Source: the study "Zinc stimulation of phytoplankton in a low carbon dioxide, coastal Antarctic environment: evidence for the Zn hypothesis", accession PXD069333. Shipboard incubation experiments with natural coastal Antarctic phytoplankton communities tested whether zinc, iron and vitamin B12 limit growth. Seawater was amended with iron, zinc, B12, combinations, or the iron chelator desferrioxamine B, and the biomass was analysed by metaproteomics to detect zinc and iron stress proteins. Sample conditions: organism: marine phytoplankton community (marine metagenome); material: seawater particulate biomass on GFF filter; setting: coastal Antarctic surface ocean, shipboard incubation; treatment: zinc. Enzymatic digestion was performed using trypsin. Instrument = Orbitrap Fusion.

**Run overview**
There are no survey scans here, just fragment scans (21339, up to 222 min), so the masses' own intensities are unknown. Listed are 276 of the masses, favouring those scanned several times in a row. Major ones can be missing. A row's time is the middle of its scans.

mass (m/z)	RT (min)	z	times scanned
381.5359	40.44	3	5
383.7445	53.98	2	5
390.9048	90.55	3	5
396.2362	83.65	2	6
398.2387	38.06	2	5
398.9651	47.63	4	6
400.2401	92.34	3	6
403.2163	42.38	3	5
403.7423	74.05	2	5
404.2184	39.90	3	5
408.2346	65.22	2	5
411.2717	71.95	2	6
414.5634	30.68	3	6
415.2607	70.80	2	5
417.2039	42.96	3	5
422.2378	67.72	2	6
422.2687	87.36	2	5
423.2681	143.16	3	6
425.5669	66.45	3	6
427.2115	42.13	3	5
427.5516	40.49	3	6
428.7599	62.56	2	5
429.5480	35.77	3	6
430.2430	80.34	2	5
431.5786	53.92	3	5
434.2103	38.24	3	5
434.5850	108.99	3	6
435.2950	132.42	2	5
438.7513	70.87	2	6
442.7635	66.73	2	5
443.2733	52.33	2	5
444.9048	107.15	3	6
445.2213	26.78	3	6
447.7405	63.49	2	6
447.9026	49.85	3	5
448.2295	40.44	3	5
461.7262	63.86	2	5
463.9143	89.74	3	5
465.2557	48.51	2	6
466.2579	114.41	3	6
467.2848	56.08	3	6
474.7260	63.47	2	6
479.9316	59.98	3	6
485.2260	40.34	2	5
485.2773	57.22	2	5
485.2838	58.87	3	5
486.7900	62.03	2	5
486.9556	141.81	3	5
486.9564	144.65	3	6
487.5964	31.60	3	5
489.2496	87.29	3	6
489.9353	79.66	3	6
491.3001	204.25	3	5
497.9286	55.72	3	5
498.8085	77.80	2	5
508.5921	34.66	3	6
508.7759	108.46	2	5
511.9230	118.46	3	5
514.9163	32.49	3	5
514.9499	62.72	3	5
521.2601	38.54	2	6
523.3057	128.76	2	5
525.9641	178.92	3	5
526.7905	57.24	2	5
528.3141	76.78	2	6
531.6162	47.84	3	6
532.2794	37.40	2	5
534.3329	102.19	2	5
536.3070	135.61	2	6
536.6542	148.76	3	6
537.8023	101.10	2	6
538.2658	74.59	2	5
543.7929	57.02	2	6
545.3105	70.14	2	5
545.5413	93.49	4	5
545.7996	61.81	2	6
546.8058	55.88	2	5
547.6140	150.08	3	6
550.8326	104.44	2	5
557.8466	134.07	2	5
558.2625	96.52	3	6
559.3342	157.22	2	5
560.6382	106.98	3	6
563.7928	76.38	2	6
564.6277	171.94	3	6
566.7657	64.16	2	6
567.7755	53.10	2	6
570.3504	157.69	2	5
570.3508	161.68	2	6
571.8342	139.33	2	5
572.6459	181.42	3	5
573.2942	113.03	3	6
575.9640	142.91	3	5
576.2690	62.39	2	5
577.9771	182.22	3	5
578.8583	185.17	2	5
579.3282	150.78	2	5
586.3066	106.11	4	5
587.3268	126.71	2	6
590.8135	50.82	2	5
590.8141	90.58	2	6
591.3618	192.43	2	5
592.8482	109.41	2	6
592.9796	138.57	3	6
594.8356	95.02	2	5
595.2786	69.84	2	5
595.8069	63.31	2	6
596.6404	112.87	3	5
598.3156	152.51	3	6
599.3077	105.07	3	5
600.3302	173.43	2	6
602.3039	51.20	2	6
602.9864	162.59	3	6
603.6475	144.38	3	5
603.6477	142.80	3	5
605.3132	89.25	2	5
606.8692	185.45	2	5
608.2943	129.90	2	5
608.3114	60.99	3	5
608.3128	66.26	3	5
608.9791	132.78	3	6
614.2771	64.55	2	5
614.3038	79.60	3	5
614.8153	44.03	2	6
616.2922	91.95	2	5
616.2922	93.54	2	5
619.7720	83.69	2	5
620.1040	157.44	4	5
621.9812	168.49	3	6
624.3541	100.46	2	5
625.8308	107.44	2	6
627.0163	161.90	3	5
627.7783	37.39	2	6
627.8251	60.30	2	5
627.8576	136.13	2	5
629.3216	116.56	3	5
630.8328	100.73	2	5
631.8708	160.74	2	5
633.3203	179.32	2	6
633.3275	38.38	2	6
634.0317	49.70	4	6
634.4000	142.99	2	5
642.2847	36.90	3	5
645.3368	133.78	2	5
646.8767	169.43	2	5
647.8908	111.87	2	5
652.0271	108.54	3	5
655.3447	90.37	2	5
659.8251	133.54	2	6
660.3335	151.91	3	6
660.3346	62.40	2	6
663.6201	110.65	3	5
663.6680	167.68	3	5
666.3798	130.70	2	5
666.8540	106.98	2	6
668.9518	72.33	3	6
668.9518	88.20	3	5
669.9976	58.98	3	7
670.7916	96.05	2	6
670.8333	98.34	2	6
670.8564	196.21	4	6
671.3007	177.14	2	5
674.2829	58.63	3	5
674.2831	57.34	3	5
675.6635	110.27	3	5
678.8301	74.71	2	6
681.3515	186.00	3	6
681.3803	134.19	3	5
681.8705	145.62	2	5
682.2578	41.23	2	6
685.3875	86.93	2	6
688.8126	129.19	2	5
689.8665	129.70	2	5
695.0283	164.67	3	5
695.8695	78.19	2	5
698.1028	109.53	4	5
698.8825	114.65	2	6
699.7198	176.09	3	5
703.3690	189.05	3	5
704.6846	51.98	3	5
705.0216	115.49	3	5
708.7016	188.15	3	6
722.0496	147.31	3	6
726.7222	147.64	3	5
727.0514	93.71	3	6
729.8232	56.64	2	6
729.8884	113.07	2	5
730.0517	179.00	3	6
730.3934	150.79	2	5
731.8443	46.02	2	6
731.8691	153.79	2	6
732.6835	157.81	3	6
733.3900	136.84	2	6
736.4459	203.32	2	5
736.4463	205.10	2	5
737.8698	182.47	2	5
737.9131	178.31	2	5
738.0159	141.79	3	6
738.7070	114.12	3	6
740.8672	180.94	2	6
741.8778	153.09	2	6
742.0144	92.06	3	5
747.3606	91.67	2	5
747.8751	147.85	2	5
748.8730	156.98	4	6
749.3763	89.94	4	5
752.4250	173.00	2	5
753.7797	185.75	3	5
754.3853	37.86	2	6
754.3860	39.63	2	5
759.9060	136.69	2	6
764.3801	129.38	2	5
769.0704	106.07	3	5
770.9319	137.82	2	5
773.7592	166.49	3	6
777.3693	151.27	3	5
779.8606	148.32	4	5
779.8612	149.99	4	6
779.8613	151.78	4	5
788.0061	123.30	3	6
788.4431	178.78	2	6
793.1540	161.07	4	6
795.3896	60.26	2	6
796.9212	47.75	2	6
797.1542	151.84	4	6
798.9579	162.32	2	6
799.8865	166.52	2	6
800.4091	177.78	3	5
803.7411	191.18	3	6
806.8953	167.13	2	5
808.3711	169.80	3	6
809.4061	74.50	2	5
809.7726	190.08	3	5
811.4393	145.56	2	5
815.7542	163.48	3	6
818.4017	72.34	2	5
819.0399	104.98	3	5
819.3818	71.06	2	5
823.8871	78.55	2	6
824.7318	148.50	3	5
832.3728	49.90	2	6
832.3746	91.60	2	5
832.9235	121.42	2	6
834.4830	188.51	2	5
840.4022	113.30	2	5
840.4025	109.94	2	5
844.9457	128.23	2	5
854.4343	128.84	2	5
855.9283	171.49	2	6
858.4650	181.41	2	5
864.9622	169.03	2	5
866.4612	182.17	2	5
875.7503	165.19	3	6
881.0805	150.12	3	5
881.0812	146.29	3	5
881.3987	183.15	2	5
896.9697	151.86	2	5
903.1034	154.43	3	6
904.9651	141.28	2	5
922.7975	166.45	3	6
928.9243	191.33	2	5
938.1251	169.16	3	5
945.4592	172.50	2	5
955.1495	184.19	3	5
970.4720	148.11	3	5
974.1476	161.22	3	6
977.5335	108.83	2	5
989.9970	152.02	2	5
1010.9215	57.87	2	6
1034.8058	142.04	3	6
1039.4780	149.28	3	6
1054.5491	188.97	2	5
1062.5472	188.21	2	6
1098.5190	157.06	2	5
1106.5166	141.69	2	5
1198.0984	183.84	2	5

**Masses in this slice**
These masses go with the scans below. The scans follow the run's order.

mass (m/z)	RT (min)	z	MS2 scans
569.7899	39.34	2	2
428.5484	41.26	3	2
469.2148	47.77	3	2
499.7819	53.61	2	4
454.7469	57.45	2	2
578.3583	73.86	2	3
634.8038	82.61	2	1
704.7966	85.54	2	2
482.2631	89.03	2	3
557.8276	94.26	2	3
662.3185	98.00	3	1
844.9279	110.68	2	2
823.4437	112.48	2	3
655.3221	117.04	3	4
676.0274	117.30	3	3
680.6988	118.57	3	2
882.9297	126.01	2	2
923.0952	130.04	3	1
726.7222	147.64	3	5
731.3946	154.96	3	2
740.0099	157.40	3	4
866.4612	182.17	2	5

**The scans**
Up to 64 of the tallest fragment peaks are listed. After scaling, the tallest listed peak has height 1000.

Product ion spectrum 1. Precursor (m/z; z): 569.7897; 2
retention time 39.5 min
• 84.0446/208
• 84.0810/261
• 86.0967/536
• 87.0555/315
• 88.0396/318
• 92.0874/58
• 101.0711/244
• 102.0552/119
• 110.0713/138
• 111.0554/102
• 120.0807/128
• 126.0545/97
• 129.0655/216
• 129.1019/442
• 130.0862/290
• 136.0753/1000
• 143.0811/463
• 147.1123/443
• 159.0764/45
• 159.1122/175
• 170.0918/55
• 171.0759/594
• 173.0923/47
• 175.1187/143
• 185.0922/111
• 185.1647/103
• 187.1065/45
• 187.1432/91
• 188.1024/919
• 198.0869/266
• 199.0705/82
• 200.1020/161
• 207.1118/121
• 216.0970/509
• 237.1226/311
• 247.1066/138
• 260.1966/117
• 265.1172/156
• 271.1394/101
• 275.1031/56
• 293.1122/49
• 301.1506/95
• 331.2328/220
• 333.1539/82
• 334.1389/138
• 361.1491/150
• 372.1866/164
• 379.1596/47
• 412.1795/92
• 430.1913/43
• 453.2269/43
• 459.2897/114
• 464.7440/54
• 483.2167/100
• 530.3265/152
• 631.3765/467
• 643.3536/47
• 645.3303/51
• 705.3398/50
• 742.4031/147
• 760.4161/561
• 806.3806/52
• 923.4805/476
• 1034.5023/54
Candidate sequences:
- NTYETAQAIK: 99%
Assignments: y(1) = 147.1123, y(2) = 260.1966, y(3) = 331.2328, y(4) = 459.2897, y(5) = 530.3265, y(6) = 631.3765, y(7) = 760.4161, y(8) = 923.4805, b(2) = 216.0970, b(3) = 379.1596, y(1)-H2O = 129.1019, y(1)-NH3 = 130.0862, y(7)-H2O = 742.4031, b(2)-H2O = 198.0869, b(2)-NH3 = 199.0705, b(3)-H2O = 361.1491, a(1) = 87.0555, a(2) = 188.1024, internal TA = 173.0923, internal AQ = 200.1020, internal TY-CO = 237.1226, internal TY-H2O = 247.1066, internal TY = 265.1172, internal AQA = 271.1394, internal YE-H2O = 275.1031, internal YE = 293.1122, internal TAQ = 301.1506, internal TAQA = 372.1866, internal ETAQ = 430.1913, imm(E-H2O) = 84.0446, imm(K-NH3) = 84.0810, imm(L/I) = 86.0967, imm(Q) = 101.0711, imm(E) = 102.0552, imm(Y) = 136.0753

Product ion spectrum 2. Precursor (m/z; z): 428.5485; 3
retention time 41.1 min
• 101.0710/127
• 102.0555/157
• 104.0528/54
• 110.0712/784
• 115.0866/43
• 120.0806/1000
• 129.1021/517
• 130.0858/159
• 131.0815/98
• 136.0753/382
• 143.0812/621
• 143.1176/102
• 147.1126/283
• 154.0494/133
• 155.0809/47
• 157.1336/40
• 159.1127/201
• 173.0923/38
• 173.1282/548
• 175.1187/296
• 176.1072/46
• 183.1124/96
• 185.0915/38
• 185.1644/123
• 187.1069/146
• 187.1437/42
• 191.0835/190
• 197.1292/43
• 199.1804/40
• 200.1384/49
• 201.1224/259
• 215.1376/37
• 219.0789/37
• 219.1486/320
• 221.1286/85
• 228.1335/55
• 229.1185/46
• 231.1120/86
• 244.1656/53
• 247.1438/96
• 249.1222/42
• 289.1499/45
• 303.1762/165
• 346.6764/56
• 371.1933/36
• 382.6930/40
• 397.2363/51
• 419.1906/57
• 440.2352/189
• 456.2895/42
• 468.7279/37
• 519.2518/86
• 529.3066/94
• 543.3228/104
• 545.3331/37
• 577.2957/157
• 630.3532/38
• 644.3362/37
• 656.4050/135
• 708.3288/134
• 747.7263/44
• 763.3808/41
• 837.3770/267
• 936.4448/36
Candidate sequences:
- VFTVEMHHQR: 99%
Assignments: y(1) = 175.1187, y(2) = 303.1762, y(3) = 440.2352, y(4) = 577.2957, y(4)^2 = 289.1499, y(5) = 708.3288, y(6) = 837.3770, y(6)^2 = 419.1906, y(7) = 936.4448, y(7)^2 = 468.7279, y(8)^2 = 519.2518, b(2) = 247.1438, a(2) = 219.1486, imm(Q) = 101.0710, imm(E) = 102.0555, imm(M) = 104.0528, imm(H) = 110.0712, imm(F) = 120.0806

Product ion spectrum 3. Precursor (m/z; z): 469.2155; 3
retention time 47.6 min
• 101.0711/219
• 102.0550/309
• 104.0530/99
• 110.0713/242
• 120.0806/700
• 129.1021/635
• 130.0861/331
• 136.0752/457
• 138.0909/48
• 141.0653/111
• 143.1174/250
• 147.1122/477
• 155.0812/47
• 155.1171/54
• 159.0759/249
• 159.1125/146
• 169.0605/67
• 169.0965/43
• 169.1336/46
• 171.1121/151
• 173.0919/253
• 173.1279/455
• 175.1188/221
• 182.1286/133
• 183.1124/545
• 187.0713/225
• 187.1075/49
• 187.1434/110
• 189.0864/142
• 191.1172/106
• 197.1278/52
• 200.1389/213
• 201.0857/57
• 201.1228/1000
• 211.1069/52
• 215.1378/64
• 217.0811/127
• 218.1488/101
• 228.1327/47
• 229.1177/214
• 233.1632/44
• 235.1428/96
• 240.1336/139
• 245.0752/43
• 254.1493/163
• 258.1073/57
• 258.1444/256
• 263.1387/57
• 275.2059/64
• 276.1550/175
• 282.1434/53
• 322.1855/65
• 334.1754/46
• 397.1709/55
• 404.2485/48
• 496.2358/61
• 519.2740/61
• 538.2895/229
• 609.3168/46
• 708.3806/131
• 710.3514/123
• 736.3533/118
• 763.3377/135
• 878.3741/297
Candidate sequences:
- EGLDIDDEDEKK: 99%
Assignments: y(1) = 147.1122, y(2) = 275.2059, y(3) = 404.2485, y(4) = 519.2740, y(6) = 763.3377, y(7) = 878.3741, y(8)^2 = 496.2358, b(2) = 187.0713, y(1)-H2O = 129.1021, y(1)-NH3 = 130.0861, b(2)-H2O = 169.0605, b(3)-H2O = 282.1434, b(4)-H2O = 397.1709, a(1) = 102.0550, a(2) = 159.0759

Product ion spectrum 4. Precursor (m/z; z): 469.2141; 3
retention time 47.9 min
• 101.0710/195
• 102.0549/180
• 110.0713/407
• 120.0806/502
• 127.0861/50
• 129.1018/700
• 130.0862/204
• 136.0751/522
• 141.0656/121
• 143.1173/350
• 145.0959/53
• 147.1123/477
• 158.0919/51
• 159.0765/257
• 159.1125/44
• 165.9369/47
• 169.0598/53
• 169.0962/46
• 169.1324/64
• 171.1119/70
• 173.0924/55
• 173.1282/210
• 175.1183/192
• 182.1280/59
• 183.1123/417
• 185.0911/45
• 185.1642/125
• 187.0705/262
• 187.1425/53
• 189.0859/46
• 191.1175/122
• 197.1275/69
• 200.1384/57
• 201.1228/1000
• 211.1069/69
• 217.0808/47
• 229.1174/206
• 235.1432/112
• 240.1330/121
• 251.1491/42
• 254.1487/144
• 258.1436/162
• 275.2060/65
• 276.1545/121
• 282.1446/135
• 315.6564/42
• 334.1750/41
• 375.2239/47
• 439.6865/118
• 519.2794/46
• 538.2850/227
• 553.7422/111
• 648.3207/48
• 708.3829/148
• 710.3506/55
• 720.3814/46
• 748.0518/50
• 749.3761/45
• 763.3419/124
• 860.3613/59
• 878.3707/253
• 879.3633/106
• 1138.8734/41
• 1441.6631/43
The same precursor as scan 3 and at about the same time. The peaks in common include scan 3's b(2), y(1), y(2), y(4), y(6) and y(7).
Candidate sequences:
- EGLDIDDEDEKK: 99%
Assignments: y(1) = 147.1123, y(2) = 275.2060, y(4) = 519.2794, y(5) = 648.3207, y(6) = 763.3419, y(7) = 878.3707, y(7)^2 = 439.6865, y(9)^2 = 553.7422, b(2) = 187.0705, y(1)-H2O = 129.1018, y(1)-NH3 = 130.0862, y(5)-H2O^2 = 315.6564, y(7)-H2O = 860.3613, b(2)-H2O = 169.0598, b(3)-H2O = 282.1446, a(1) = 102.0549, a(2) = 159.0765

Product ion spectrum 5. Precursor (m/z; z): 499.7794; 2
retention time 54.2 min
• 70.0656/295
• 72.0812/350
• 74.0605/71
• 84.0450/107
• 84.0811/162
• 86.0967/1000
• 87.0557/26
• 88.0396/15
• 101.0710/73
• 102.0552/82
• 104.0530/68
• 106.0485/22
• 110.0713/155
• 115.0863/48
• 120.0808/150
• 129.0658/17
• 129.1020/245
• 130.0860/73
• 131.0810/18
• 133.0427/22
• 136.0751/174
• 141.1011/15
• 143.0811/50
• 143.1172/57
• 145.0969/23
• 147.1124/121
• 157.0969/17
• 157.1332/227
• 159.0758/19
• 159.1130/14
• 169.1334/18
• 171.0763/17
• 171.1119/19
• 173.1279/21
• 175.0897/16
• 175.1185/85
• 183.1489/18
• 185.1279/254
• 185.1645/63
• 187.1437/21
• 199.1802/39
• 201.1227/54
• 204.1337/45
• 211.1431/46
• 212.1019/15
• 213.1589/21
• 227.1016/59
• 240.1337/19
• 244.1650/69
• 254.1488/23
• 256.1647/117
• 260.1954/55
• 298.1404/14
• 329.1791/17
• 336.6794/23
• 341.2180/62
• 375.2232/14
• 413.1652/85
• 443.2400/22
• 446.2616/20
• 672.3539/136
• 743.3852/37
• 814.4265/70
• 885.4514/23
Candidate sequences:
- LAAAPEADLK: 99%
Assignments: y(1) = 147.1124, y(2) = 260.1954, y(3) = 375.2232, y(4) = 446.2616, y(6) = 672.3539, y(6)^2 = 336.6794, y(7) = 743.3852, y(8) = 814.4265, y(9)^2 = 443.2400, b(2) = 185.1279, b(3) = 256.1647, y(1)-H2O = 129.1020, y(1)-NH3 = 130.0860, a(2) = 157.1332, internal AA-CO = 115.0863, internal AA = 143.0811, internal PE = 227.1016, internal AAP = 240.1337, internal APE = 298.1404, internal PEAD = 413.1652, imm(P) = 70.0656, imm(E-H2O) = 84.0450, imm(K-NH3) = 84.0811, imm(L/I) = 86.0967, imm(D) = 88.0396, imm(E) = 102.0552

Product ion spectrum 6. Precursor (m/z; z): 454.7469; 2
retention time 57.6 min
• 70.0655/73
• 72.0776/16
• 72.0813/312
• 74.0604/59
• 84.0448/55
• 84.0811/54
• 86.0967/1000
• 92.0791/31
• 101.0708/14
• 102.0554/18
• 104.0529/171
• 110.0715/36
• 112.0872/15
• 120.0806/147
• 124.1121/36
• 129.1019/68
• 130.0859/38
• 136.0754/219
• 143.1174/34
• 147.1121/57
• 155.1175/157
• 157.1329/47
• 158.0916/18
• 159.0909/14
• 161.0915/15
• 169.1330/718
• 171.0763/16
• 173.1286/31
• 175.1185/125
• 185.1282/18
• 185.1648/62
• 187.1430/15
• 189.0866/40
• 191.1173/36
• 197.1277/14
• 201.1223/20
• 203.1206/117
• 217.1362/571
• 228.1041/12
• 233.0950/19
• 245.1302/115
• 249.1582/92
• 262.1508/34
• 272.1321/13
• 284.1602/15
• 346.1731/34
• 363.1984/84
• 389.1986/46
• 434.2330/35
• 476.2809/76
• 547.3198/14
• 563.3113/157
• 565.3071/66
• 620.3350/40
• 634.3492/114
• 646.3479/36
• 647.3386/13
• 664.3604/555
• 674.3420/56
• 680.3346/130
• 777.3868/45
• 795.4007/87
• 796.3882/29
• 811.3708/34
Candidate sequences:
- LMTSLTSR: 99%
Assignments: y(1) = 175.1185, y(2) = 262.1508, y(3) = 363.1984, y(4) = 476.2809, y(5) = 563.3113, y(6) = 664.3604, y(7) = 795.4007, b(2) = 245.1302, b(3) = 346.1731, b(6) = 647.3386, y(1)-NH3 = 158.0916, y(6)-H2O = 646.3479, y(7)-H2O = 777.3868, y(7)-H2O^2 = 389.1986, a(2) = 217.1362, internal TS-CO = 161.0915, internal TS-H2O = 171.0763, internal SL-CO = 173.1286, internal TS = 189.0866, internal SL = 201.1223, internal MT = 233.0950, imm(T) = 74.0604, imm(L/I) = 86.0967, imm(M) = 104.0529, imm(R-NH3) = 112.0872

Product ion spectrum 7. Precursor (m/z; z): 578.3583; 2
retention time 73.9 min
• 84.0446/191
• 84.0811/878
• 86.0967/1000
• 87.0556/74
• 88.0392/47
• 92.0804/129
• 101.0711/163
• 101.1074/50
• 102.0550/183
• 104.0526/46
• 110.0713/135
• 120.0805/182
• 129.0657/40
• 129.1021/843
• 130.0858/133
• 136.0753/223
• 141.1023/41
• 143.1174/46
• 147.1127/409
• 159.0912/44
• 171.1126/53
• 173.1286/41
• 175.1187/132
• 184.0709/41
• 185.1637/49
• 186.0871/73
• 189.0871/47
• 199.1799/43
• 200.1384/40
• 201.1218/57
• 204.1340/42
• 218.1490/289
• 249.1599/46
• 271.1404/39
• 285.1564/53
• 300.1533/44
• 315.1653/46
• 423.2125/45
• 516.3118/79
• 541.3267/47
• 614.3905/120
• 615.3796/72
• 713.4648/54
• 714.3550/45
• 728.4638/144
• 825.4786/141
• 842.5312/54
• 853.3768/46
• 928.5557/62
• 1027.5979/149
Candidate sequences:
- KGELLVGQIAK: 99%
Assignments: y(1) = 147.1127, y(2) = 218.1490, y(5) = 516.3118, y(6) = 615.3796, y(7) = 728.4638, b(3) = 315.1653, b(5) = 541.3267, b(8) = 825.4786, y(1)-H2O = 129.1021, y(1)-NH3 = 130.0858, y(2)-H2O = 200.1384, y(2)-NH3 = 201.1218, a(1) = 101.1074, internal VGQ = 285.1564, internal GEL = 300.1533, imm(E-H2O) = 84.0446, imm(K-NH3) = 84.0811, imm(L/I) = 86.0967, imm(Q) = 101.0711, imm(E) = 102.0550

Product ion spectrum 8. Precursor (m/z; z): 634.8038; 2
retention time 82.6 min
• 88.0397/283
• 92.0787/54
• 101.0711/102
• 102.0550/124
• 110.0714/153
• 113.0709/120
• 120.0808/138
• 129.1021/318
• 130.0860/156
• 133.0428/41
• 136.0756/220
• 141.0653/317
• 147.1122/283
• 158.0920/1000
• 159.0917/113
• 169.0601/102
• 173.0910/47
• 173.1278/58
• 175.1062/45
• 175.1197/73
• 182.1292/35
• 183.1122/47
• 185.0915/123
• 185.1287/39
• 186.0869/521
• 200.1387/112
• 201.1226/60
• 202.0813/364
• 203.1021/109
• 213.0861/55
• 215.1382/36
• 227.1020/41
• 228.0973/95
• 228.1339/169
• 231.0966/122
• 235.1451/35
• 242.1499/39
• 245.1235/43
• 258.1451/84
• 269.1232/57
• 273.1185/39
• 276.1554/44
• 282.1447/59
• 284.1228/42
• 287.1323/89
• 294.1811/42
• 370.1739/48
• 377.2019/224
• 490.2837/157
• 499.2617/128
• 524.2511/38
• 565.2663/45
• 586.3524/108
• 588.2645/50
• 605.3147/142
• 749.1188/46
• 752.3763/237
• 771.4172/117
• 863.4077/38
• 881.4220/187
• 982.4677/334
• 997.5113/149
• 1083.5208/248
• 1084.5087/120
Candidate sequences:
- NATTEFDLTEK: 99%
Assignments: y(1) = 147.1122, y(2) = 276.1554, y(3) = 377.2019, y(4) = 490.2837, y(5) = 605.3147, y(6) = 752.3763, y(7) = 881.4220, y(8) = 982.4677, y(9) = 1083.5208, b(2) = 186.0869, b(3) = 287.1323, y(1)-H2O = 129.1021, y(1)-NH3 = 130.0860, y(2)-H2O = 258.1451, y(7)-H2O = 863.4077, b(2)-NH3 = 169.0601, b(3)-H2O = 269.1232, b(4)-H2O = 370.1739, a(2) = 158.0920, internal AT = 173.0910, internal TT-CO = 175.1062, internal TT-H2O = 185.0915, internal TT = 203.1021, internal TE-H2O = 213.0861, internal LT = 215.1382, internal TE = 231.0966, imm(D) = 88.0397, imm(E) = 102.0550, imm(F) = 120.0808

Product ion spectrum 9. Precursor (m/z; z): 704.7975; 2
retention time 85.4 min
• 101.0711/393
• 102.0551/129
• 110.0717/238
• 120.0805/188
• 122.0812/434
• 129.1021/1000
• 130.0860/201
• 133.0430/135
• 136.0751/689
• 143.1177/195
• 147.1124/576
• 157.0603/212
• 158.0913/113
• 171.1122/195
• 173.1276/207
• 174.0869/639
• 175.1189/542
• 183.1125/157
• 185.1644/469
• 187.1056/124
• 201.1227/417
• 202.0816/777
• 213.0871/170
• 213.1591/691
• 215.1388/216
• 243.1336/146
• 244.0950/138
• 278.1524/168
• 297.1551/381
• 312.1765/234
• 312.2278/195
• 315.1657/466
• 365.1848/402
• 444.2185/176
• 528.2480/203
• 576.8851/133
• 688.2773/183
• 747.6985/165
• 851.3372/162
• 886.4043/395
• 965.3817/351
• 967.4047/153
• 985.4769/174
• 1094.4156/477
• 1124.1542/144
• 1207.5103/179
Candidate sequences:
- NSLENYC[Carbamidomethyl]YSMK: 99%
Assignments: y(1) = 147.1124, y(2) = 278.1524, y(3) = 365.1848, y(4) = 528.2480, y(5) = 688.2773, y(6) = 851.3372, y(7) = 965.3817, y(8) = 1094.4156, y(9) = 1207.5103, b(2) = 202.0816, b(3) = 315.1657, y(1)-H2O = 129.1021, y(1)-NH3 = 130.0860, b(3)-H2O = 297.1551, a(2) = 174.0869, internal SL-CO = 173.1276, internal SL-H2O = 183.1125, internal SL = 201.1227, internal LE-CO = 215.1388, internal LE = 243.1336, imm(E) = 102.0551, imm(C(cam)) = 133.0430, imm(Y) = 136.0751

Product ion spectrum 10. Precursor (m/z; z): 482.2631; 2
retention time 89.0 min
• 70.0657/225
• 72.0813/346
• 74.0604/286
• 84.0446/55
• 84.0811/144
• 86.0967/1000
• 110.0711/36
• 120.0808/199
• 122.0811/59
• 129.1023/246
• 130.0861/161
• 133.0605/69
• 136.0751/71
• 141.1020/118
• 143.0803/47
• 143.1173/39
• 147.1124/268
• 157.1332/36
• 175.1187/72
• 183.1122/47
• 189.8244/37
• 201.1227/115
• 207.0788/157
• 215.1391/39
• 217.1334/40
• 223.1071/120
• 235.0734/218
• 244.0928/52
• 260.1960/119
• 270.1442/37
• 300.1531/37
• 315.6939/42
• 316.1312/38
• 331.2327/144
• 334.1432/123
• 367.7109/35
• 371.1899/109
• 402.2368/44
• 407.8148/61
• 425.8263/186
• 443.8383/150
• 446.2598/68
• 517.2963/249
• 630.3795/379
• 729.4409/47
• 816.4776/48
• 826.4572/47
Candidate sequences:
- M[Oxidation]SVLADALK: 99%
Assignments: y(1) = 147.1124, y(2) = 260.1960, y(3) = 331.2327, y(4) = 446.2598, y(5) = 517.2963, y(6) = 630.3795, y(6)^2 = 315.6939, y(7) = 729.4409, y(8) = 816.4776, b(2) = 235.0734, b(3) = 334.1432, y(1)-H2O = 129.1023, y(1)-NH3 = 130.0861, b(3)-CH4SO = 270.1442, b(3)-H2O = 316.1312, a(2) = 207.0788, internal LAD = 300.1531, internal LADA = 371.1899, imm(V) = 72.0813, imm(K-NH3) = 84.0811, imm(L/I) = 86.0967

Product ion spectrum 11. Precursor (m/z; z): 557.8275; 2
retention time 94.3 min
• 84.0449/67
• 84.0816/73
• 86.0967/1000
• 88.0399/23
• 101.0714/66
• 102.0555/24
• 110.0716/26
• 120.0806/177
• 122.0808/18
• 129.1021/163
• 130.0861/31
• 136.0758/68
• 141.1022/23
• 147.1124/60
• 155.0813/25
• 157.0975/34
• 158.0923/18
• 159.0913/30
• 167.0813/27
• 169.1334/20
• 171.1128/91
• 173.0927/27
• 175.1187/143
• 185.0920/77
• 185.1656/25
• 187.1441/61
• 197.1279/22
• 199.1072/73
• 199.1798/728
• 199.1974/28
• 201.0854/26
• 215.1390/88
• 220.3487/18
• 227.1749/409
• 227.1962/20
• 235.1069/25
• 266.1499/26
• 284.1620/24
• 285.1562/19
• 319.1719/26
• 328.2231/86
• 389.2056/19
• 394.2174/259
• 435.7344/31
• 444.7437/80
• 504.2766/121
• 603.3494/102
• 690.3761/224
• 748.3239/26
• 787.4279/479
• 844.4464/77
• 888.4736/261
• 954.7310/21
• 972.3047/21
Candidate sequences:
- LITPSVVSE[Methyl]R: 70%
- LITPSILSDR: 20%
Assignments for the first candidate: y(1) = 175.1187, y(4) = 504.2766, y(5) = 603.3494, y(6) = 690.3761, y(7) = 787.4279, y(7)^2 = 394.2174, y(8) = 888.4736, y(8)^2 = 444.7437, b(2) = 227.1749, b(3) = 328.2231, y(1)-NH3 = 158.0923, y(8)-H2O^2 = 435.7344, a(2) = 199.1798, internal PS-CO = 157.0975, internal PS-H2O = 167.0813, internal TP-CO = 171.1128, internal PS = 185.0920, internal IT-CO = 187.1441, internal IT-H2O = 197.1279, internal TP = 199.1072, internal IT = 215.1390, internal PSV-H2O = 266.1499, internal PSV = 284.1620, imm(L/I) = 86.0967

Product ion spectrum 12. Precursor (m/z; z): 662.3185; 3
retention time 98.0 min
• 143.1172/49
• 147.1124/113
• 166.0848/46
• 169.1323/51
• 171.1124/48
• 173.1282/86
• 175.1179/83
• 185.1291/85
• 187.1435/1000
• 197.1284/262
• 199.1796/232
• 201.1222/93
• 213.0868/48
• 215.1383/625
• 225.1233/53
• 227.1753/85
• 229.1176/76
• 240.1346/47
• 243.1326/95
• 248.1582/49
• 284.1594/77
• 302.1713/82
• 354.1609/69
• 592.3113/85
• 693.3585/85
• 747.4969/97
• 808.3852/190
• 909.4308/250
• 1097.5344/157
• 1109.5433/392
Candidate sequences: no confident match

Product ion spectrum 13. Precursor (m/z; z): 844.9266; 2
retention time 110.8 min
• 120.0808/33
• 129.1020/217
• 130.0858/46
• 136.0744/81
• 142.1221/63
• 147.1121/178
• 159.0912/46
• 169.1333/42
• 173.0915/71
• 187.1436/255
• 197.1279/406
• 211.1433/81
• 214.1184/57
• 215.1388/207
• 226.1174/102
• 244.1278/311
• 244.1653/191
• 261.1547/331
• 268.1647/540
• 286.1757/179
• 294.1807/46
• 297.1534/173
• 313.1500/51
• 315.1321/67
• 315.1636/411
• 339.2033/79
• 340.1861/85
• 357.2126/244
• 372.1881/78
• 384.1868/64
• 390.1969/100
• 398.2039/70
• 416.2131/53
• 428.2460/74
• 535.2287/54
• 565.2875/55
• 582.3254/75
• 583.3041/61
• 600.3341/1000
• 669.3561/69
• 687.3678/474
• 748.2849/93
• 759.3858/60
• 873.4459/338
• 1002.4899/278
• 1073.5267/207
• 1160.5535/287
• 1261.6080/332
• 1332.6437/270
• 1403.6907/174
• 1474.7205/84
Candidate sequences:
- ITAAATSAEWSPLENK: 99%
Assignments: y(1) = 147.1121, y(2) = 261.1547, y(3) = 390.1969, y(5) = 600.3341, y(7) = 873.4459, y(9) = 1073.5267, y(10) = 1160.5535, y(11) = 1261.6080, y(12) = 1332.6437, y(13) = 1403.6907, y(14) = 1474.7205, b(2) = 215.1388, b(3) = 286.1757, b(4) = 357.2126, b(5) = 428.2460, b(8) = 687.3678, b(10) = 1002.4899, y(1)-H2O = 129.1020, y(1)-NH3 = 130.0858, y(2)-NH3 = 244.1278, y(3)-H2O = 372.1881, y(5)-H2O = 582.3254, y(5)-NH3 = 583.3041, b(2)-H2O = 197.1279, b(3)-H2O = 268.1647, b(4)-H2O = 339.2033, b(8)-H2O = 669.3561, a(2) = 187.1436, internal TA = 173.0915, internal PL = 211.1433, internal AAA = 214.1184, internal TAAA = 315.1636, internal PLE = 340.1861, imm(W) = 159.0912

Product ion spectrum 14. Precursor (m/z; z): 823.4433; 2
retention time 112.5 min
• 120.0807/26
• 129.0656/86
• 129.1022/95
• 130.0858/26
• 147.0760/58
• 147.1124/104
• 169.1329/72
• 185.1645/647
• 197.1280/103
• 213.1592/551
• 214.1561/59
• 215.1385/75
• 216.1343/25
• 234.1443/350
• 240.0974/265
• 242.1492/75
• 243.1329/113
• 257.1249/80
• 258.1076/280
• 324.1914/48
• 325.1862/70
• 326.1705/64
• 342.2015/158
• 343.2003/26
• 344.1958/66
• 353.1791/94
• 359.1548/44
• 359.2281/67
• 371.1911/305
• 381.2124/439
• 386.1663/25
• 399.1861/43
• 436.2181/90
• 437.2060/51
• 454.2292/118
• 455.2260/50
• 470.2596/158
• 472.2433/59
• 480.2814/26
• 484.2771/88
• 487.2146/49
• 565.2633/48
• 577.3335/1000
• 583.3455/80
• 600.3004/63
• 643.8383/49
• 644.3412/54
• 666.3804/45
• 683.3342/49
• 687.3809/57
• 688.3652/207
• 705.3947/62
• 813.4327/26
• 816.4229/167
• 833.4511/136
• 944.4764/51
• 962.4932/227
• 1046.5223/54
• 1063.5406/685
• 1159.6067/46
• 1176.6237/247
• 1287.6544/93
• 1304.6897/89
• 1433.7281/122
Candidate sequences:
- VLEQLTEQQPVFSK: 99%
Assignments: y(1) = 147.1124, y(2) = 234.1443, y(3) = 381.2124, y(4) = 480.2814, y(5) = 577.3335, y(6) = 705.3947, y(7) = 833.4511, y(8) = 962.4932, y(9) = 1063.5406, y(10) = 1176.6237, y(11) = 1304.6897, y(12) = 1433.7281, b(2) = 213.1592, b(3) = 342.2015, b(4) = 470.2596, b(5) = 583.3455, b(7) = 813.4327, y(1)-H2O = 129.1022, y(1)-NH3 = 130.0858, y(2)-H2O = 216.1343, y(6)-H2O = 687.3809, y(6)-NH3 = 688.3652, y(7)-NH3 = 816.4229, y(8)-H2O = 944.4764, y(9)-NH3 = 1046.5223, y(10)-NH3 = 1159.6067, y(11)-NH3 = 1287.6544, y(11)-H2O^2 = 643.8383, b(3)-H2O = 324.1914, b(6)-H2O = 666.3804, a(2) = 185.1645, internal PV-CO = 169.1329, internal PV = 197.1280, internal QL-CO = 214.1561, internal LT = 215.1385, internal EQ-H2O = 240.0974, internal QL = 242.1492, internal LE = 243.1329, internal QQ = 257.1249, internal EQ = 258.1076, internal QPV = 325.1862, internal PVF = 344.1958, internal LEQ-H2O = 353.1791, internal TEQ = 359.1548, internal LEQ = 371.1911, internal EQQ = 386.1663, internal LEQL = 484.2771, internal TEQQ = 487.2146, imm(F) = 120.0807, y(11)-H2O^2 M+1 = 644.3412

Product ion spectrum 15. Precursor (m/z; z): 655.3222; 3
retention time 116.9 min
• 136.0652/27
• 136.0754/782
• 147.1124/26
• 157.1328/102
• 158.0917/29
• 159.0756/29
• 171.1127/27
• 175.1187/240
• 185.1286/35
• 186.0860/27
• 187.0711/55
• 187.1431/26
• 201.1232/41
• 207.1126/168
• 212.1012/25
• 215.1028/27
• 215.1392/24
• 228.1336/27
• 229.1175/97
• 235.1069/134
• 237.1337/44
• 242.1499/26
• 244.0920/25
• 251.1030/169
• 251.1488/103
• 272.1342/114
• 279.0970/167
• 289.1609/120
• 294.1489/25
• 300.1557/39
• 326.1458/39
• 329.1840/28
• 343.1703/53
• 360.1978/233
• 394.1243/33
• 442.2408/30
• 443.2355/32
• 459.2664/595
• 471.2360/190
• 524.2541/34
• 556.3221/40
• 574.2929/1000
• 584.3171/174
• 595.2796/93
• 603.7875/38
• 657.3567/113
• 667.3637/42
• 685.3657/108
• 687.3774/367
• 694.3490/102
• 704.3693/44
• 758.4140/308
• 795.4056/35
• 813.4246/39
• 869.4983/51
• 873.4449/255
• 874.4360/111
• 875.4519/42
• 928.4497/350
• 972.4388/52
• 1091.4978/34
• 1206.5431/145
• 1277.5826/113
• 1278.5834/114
Candidate sequences:
- RTGLSTEQM[Oxidation]ADAINDGLR: 80%
- RTGLSTEQM[Oxidation]ADAIDNGLR: 5%
Assignments for the first candidate: y(1) = 175.1187, y(5) = 574.2929, y(6) = 687.3774, y(7) = 758.4140, b(3)^2 = 158.0917, b(8) = 873.4449, b(10) = 1091.4978, b(11) = 1206.5431, b(12) = 1277.5826, y(4)-H2O = 442.2408, b(6)-NH3^2 = 300.1557, b(12) M+1 = 1278.5834

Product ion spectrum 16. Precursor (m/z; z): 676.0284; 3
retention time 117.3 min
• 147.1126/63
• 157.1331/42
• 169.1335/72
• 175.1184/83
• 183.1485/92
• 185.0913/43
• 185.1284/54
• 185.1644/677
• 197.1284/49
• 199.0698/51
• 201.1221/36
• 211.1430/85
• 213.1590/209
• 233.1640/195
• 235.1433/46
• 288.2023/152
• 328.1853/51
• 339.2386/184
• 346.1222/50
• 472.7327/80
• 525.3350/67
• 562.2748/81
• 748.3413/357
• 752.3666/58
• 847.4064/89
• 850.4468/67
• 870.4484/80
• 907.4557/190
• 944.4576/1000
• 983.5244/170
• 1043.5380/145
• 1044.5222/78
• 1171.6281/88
Candidate sequences:
- VLDTESPIKVPVGEGC[Carbamidomethyl]LGR: 99%
Assignments: y(1) = 175.1184, y(5) = 562.2748, y(7) = 748.3413, y(8) = 847.4064, y(9) = 944.4576, y(9)^2 = 472.7327, y(11) = 1171.6281, y(17)^2 = 907.4557, b(2) = 213.1590, b(3) = 328.1853, a(2) = 185.1644, internal VP-CO = 169.1335, internal PI-CO = 183.1485, internal SP = 185.0913, internal VP = 197.1284, internal PI = 211.1430, internal PIK = 339.2386, internal DTE = 346.1222

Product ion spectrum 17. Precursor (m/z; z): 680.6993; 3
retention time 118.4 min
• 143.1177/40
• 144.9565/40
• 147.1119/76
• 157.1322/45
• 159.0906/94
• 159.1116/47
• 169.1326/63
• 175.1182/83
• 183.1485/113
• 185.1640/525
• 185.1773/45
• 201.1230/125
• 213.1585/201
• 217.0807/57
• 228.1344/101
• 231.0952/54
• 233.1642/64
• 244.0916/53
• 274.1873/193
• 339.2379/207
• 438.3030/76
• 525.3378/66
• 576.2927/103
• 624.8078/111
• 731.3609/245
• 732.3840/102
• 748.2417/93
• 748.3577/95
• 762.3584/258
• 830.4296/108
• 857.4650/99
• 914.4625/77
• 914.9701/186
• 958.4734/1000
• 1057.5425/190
Candidate sequences:
- VLDTESPIKVPVGEGC[Propionamide]LGR: 35%
Assignments: y(1) = 175.1182, y(5) = 576.2927, y(7) = 762.3584, y(9) = 958.4734, y(10) = 1057.5425, y(17)^2 = 914.4625, b(2) = 213.1585, a(2) = 185.1640, internal DT = 217.0807, internal TE = 231.0952, internal GEG = 244.0916, internal PIK = 339.2379, internal PIKV = 438.3030

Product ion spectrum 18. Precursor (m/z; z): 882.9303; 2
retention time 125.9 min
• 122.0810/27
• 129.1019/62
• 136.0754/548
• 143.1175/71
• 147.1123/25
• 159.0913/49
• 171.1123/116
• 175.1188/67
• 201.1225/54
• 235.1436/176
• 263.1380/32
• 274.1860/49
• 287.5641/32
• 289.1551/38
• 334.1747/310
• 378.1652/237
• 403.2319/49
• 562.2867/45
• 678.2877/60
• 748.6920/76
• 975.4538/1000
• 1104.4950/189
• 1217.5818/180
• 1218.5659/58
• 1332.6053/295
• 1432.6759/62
Candidate sequences:
- AVYVDLEPTVC[Carbamidomethyl]DEVR: 99%
Assignments: y(1) = 175.1188, y(2) = 274.1860, y(3) = 403.2319, y(5) = 678.2877, y(8) = 975.4538, y(9) = 1104.4950, y(10) = 1217.5818, y(11) = 1332.6053, b(2) = 171.1123, b(3) = 334.1747, a(2) = 143.1175, internal TV = 201.1225, internal VY-CO = 235.1436, internal VY = 263.1380, internal YVD = 378.1652, imm(Y) = 136.0754

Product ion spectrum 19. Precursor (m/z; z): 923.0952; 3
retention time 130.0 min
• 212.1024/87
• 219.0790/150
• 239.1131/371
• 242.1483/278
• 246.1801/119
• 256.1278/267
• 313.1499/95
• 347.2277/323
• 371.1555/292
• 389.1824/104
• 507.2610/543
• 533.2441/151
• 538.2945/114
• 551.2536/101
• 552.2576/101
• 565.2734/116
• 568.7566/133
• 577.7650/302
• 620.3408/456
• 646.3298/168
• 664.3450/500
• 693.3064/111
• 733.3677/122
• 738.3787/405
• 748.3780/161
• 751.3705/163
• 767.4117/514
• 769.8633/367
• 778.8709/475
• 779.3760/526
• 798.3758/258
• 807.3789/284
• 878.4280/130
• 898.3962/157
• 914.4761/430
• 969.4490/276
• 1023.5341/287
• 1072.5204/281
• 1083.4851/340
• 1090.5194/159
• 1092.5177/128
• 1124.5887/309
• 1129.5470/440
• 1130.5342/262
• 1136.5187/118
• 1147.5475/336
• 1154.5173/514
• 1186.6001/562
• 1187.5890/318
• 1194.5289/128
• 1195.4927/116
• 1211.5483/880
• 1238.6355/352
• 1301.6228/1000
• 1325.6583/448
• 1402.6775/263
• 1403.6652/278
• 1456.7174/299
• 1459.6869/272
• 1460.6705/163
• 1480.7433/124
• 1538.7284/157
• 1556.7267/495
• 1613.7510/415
Candidate sequences:
- HTGPGTLSM[Oxidation]ANAGPGTN[Deamidated]GSQFFLC[Carbamidomethyl]TVK: 90%
- HTGPGTLSM[Oxidation]ANAGPGTNGSQ[Deamidated]FFLC[Carbamidomethyl]TVK: 5%
Assignments for the first candidate: y(2) = 246.1801, y(3) = 347.2277, y(4) = 507.2610, y(5) = 620.3408, y(6) = 767.4117, y(7) = 914.4761, y(10) = 1186.6001, y(11) = 1301.6228, y(12) = 1402.6775, y(13) = 1459.6869, y(14) = 1556.7267, y(14)^2 = 778.8709, y(15) = 1613.7510, y(15)^2 = 807.3789, b(2) = 239.1131, b(6) = 551.2536, b(7) = 664.3450, b(8) = 751.3705, b(9) = 898.3962, b(10) = 969.4490, b(11) = 1083.4851, b(12) = 1154.5173, b(12)^2 = 577.7650, b(13) = 1211.5483, y(14)-H2O = 1538.7284, y(14)-H2O^2 = 769.8633, y(15)-H2O^2 = 798.3758, b(6)-H2O = 533.2441, b(7)-H2O = 646.3298, b(8)-H2O = 733.3677, b(12)-CH4SO = 1090.5194, b(12)-H2O = 1136.5187, b(12)-H2O^2 = 568.7566, b(13)-CH4SO = 1147.5475, b(13)-NH3 = 1194.5289, internal GPG = 212.1024, internal M[Oxidation]A = 219.0790, internal TGP = 256.1278, internal TGPG = 313.1499, internal PGTN[Deamidated] = 371.1555, y(14)^2 M+1 = 779.3760

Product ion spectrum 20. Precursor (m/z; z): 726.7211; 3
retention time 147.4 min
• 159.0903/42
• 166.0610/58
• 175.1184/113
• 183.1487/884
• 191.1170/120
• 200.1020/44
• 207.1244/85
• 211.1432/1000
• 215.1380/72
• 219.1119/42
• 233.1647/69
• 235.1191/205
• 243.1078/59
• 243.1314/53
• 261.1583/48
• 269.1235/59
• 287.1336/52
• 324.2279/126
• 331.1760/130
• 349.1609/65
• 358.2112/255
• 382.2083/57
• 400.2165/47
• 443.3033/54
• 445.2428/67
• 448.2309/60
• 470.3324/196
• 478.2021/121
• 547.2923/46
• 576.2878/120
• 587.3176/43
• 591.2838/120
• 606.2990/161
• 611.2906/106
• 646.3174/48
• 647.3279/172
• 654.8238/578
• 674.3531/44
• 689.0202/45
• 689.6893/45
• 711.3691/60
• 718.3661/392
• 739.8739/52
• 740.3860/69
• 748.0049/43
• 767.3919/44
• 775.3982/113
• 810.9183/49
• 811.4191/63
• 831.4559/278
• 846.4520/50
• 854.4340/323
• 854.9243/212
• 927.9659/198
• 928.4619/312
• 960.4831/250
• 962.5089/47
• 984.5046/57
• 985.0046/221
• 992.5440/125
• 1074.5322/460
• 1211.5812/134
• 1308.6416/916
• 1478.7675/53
Candidate sequences:
- IPLFSAAGLPHNEIAAQIC[Carbamidomethyl]R: 50%
- IPIFSAAGLPHNEIAAQIC[Carbamidomethyl]R: 50%
Assignments for the first candidate: y(1) = 175.1184, y(3) = 448.2309, y(4) = 576.2878, y(5) = 647.3279, y(6) = 718.3661, y(7) = 831.4559, y(8) = 960.4831, y(9) = 1074.5322, y(10) = 1211.5812, y(10)^2 = 606.2990, y(11) = 1308.6416, y(11)^2 = 654.8238, y(12)^2 = 711.3691, y(13) = 1478.7675, y(13)^2 = 739.8739, y(14)^2 = 775.3982, y(15)^2 = 810.9183, y(16)^2 = 854.4340, y(17)^2 = 927.9659, y(18)^2 = 984.5046, y(19)^3 = 689.0202, b(2) = 211.1432, b(3) = 324.2279, b(13)^2 = 674.3531, y(11)-NH3^2 = 646.3174, a(2) = 183.1487, internal AQ = 200.1020, internal PH-CO = 207.1244, internal EI-CO = 215.1380, internal LF-CO = 233.1647, internal PH = 235.1191, internal EI = 243.1314, internal LF = 261.1583, internal SAAG = 287.1336, internal PHN = 349.1609, internal PLF = 358.2112, internal PLFS = 445.2428, internal PHNE = 478.2021, internal PLFSAA = 587.3176, internal PHNEI = 591.2838, y(15)^2 M+1 = 811.4191, y(17)^2 M+1 = 928.4619

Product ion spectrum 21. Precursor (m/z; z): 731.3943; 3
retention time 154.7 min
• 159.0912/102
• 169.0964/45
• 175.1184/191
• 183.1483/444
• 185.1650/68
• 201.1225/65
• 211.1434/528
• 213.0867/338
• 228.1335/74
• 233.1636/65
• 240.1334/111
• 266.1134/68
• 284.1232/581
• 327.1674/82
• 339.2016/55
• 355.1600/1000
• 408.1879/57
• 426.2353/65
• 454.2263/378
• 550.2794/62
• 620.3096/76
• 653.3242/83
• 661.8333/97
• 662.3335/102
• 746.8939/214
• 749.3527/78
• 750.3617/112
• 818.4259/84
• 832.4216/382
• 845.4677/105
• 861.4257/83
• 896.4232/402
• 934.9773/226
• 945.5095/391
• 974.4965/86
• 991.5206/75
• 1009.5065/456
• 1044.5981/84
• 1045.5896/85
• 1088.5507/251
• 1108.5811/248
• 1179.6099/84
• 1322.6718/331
Candidate sequences:
- IPLFSAAGLPHNEIAAQIC[Propionamide]R: 20%
- IPIFSAAGLPHNEIAAQIC[Propionamide]R: 20%
Assignments for the first candidate: y(1) = 175.1184, y(7) = 845.4677, y(8) = 974.4965, y(9) = 1088.5507, y(11) = 1322.6718, y(11)^2 = 661.8333, y(13)^2 = 746.8939, y(16)^2 = 861.4257, y(17)^2 = 934.9773, y(18)^2 = 991.5206, b(2) = 211.1434, y(11)-NH3^2 = 653.3242, a(2) = 183.1483, internal AGLP = 339.2016, y(11)^2 M+1 = 662.3335

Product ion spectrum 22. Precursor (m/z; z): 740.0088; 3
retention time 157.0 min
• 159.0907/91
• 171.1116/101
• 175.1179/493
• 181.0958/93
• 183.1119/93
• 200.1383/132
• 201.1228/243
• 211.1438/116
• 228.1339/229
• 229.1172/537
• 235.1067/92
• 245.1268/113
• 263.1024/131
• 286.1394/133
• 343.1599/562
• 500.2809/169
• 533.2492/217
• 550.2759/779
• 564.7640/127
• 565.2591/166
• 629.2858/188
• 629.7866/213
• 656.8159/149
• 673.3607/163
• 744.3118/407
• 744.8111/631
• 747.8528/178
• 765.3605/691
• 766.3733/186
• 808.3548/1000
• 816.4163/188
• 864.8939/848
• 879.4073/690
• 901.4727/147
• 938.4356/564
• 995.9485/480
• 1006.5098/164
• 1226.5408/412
Candidate sequences:
- GGLDFLKDDENINSQPFMR + a sodium ion in place of a proton (+21.982 Da) (site open): 90%
Assignments: y(1) = 175.1179, y(4) = 550.2759, y(6) = 765.3605, y(7) = 879.4073, y(10)^2 = 629.2858, y(12)^2 = 744.3118, y(13)^2 = 808.3548, y(14)^2 = 864.8939, y(15)^2 = 938.4356, y(16)^2 = 995.9485, b(3) = 228.1339, b(4) = 343.1599, b(11) = 1226.5408, y(4)-NH3 = 533.2492, a(3) = 200.1383, internal GL = 171.1116, internal LD-CO = 201.1228, internal LD = 229.1172, internal DF-CO = 235.1067, internal PF = 245.1268, internal DF = 263.1024, internal GLD = 286.1394, y(10)^2 M+1 = 629.7866, y(12)^2 M+1 = 744.8111

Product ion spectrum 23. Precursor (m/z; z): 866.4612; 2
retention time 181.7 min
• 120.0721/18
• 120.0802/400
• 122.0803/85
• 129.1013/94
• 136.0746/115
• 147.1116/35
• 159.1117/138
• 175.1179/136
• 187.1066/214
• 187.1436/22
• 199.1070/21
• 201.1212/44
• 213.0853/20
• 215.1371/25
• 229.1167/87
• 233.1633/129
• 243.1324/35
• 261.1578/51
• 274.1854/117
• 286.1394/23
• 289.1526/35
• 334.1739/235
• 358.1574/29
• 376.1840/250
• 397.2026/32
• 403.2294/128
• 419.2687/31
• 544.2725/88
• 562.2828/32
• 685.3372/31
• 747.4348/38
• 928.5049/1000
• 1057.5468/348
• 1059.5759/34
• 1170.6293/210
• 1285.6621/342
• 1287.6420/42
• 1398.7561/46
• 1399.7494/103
Candidate sequences: unknown

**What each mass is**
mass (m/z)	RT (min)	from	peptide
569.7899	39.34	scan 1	NTYETAQAIK
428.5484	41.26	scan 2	VFTVEMHHQR
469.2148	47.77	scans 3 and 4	EGLDIDDEDEKK
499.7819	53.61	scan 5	LAAAPEADLK
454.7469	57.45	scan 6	LMTSLTSR
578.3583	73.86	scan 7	KGELLVGQIAK
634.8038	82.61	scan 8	NATTEFDLTEK
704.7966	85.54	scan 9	NSLENYC[Carbamidomethyl]YSMK
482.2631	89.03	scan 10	M[Oxidation]SVLADALK
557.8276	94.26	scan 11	LITPSVVSE[Methyl]R (uncertain)
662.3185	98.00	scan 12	not assigned
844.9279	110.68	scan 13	ITAAATSAEWSPLENK
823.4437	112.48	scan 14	VLEQLTEQQPVFSK
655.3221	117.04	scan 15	RTGLSTEQM[Oxidation]ADAINDGLR (uncertain)
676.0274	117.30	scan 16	VLDTESPIKVPVGEGC[Carbamidomethyl]LGR
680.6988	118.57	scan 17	VLDTESPIKVPVGEGC[Propionamide]LGR (only a guess)
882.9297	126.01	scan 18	AVYVDLEPTVC[Carbamidomethyl]DEVR
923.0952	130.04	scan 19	HTGPGTLSM[Oxidation]ANAGPGTN[Deamidated]GSQFFLC[Carbamidomethyl]TVK (site uncertain)
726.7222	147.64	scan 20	IPLFSAAGLPHNEIAAQIC[Carbamidomethyl]R (I or L uncertain)
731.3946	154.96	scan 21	IPLFSAAGLPHNEIAAQIC[Propionamide]R (only a guess)
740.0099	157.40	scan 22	GGLDFLKDDENINSQPFMR with a sodium ion in place of a proton (+21.982 Da) (unlocalised)
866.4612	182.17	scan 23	not assigned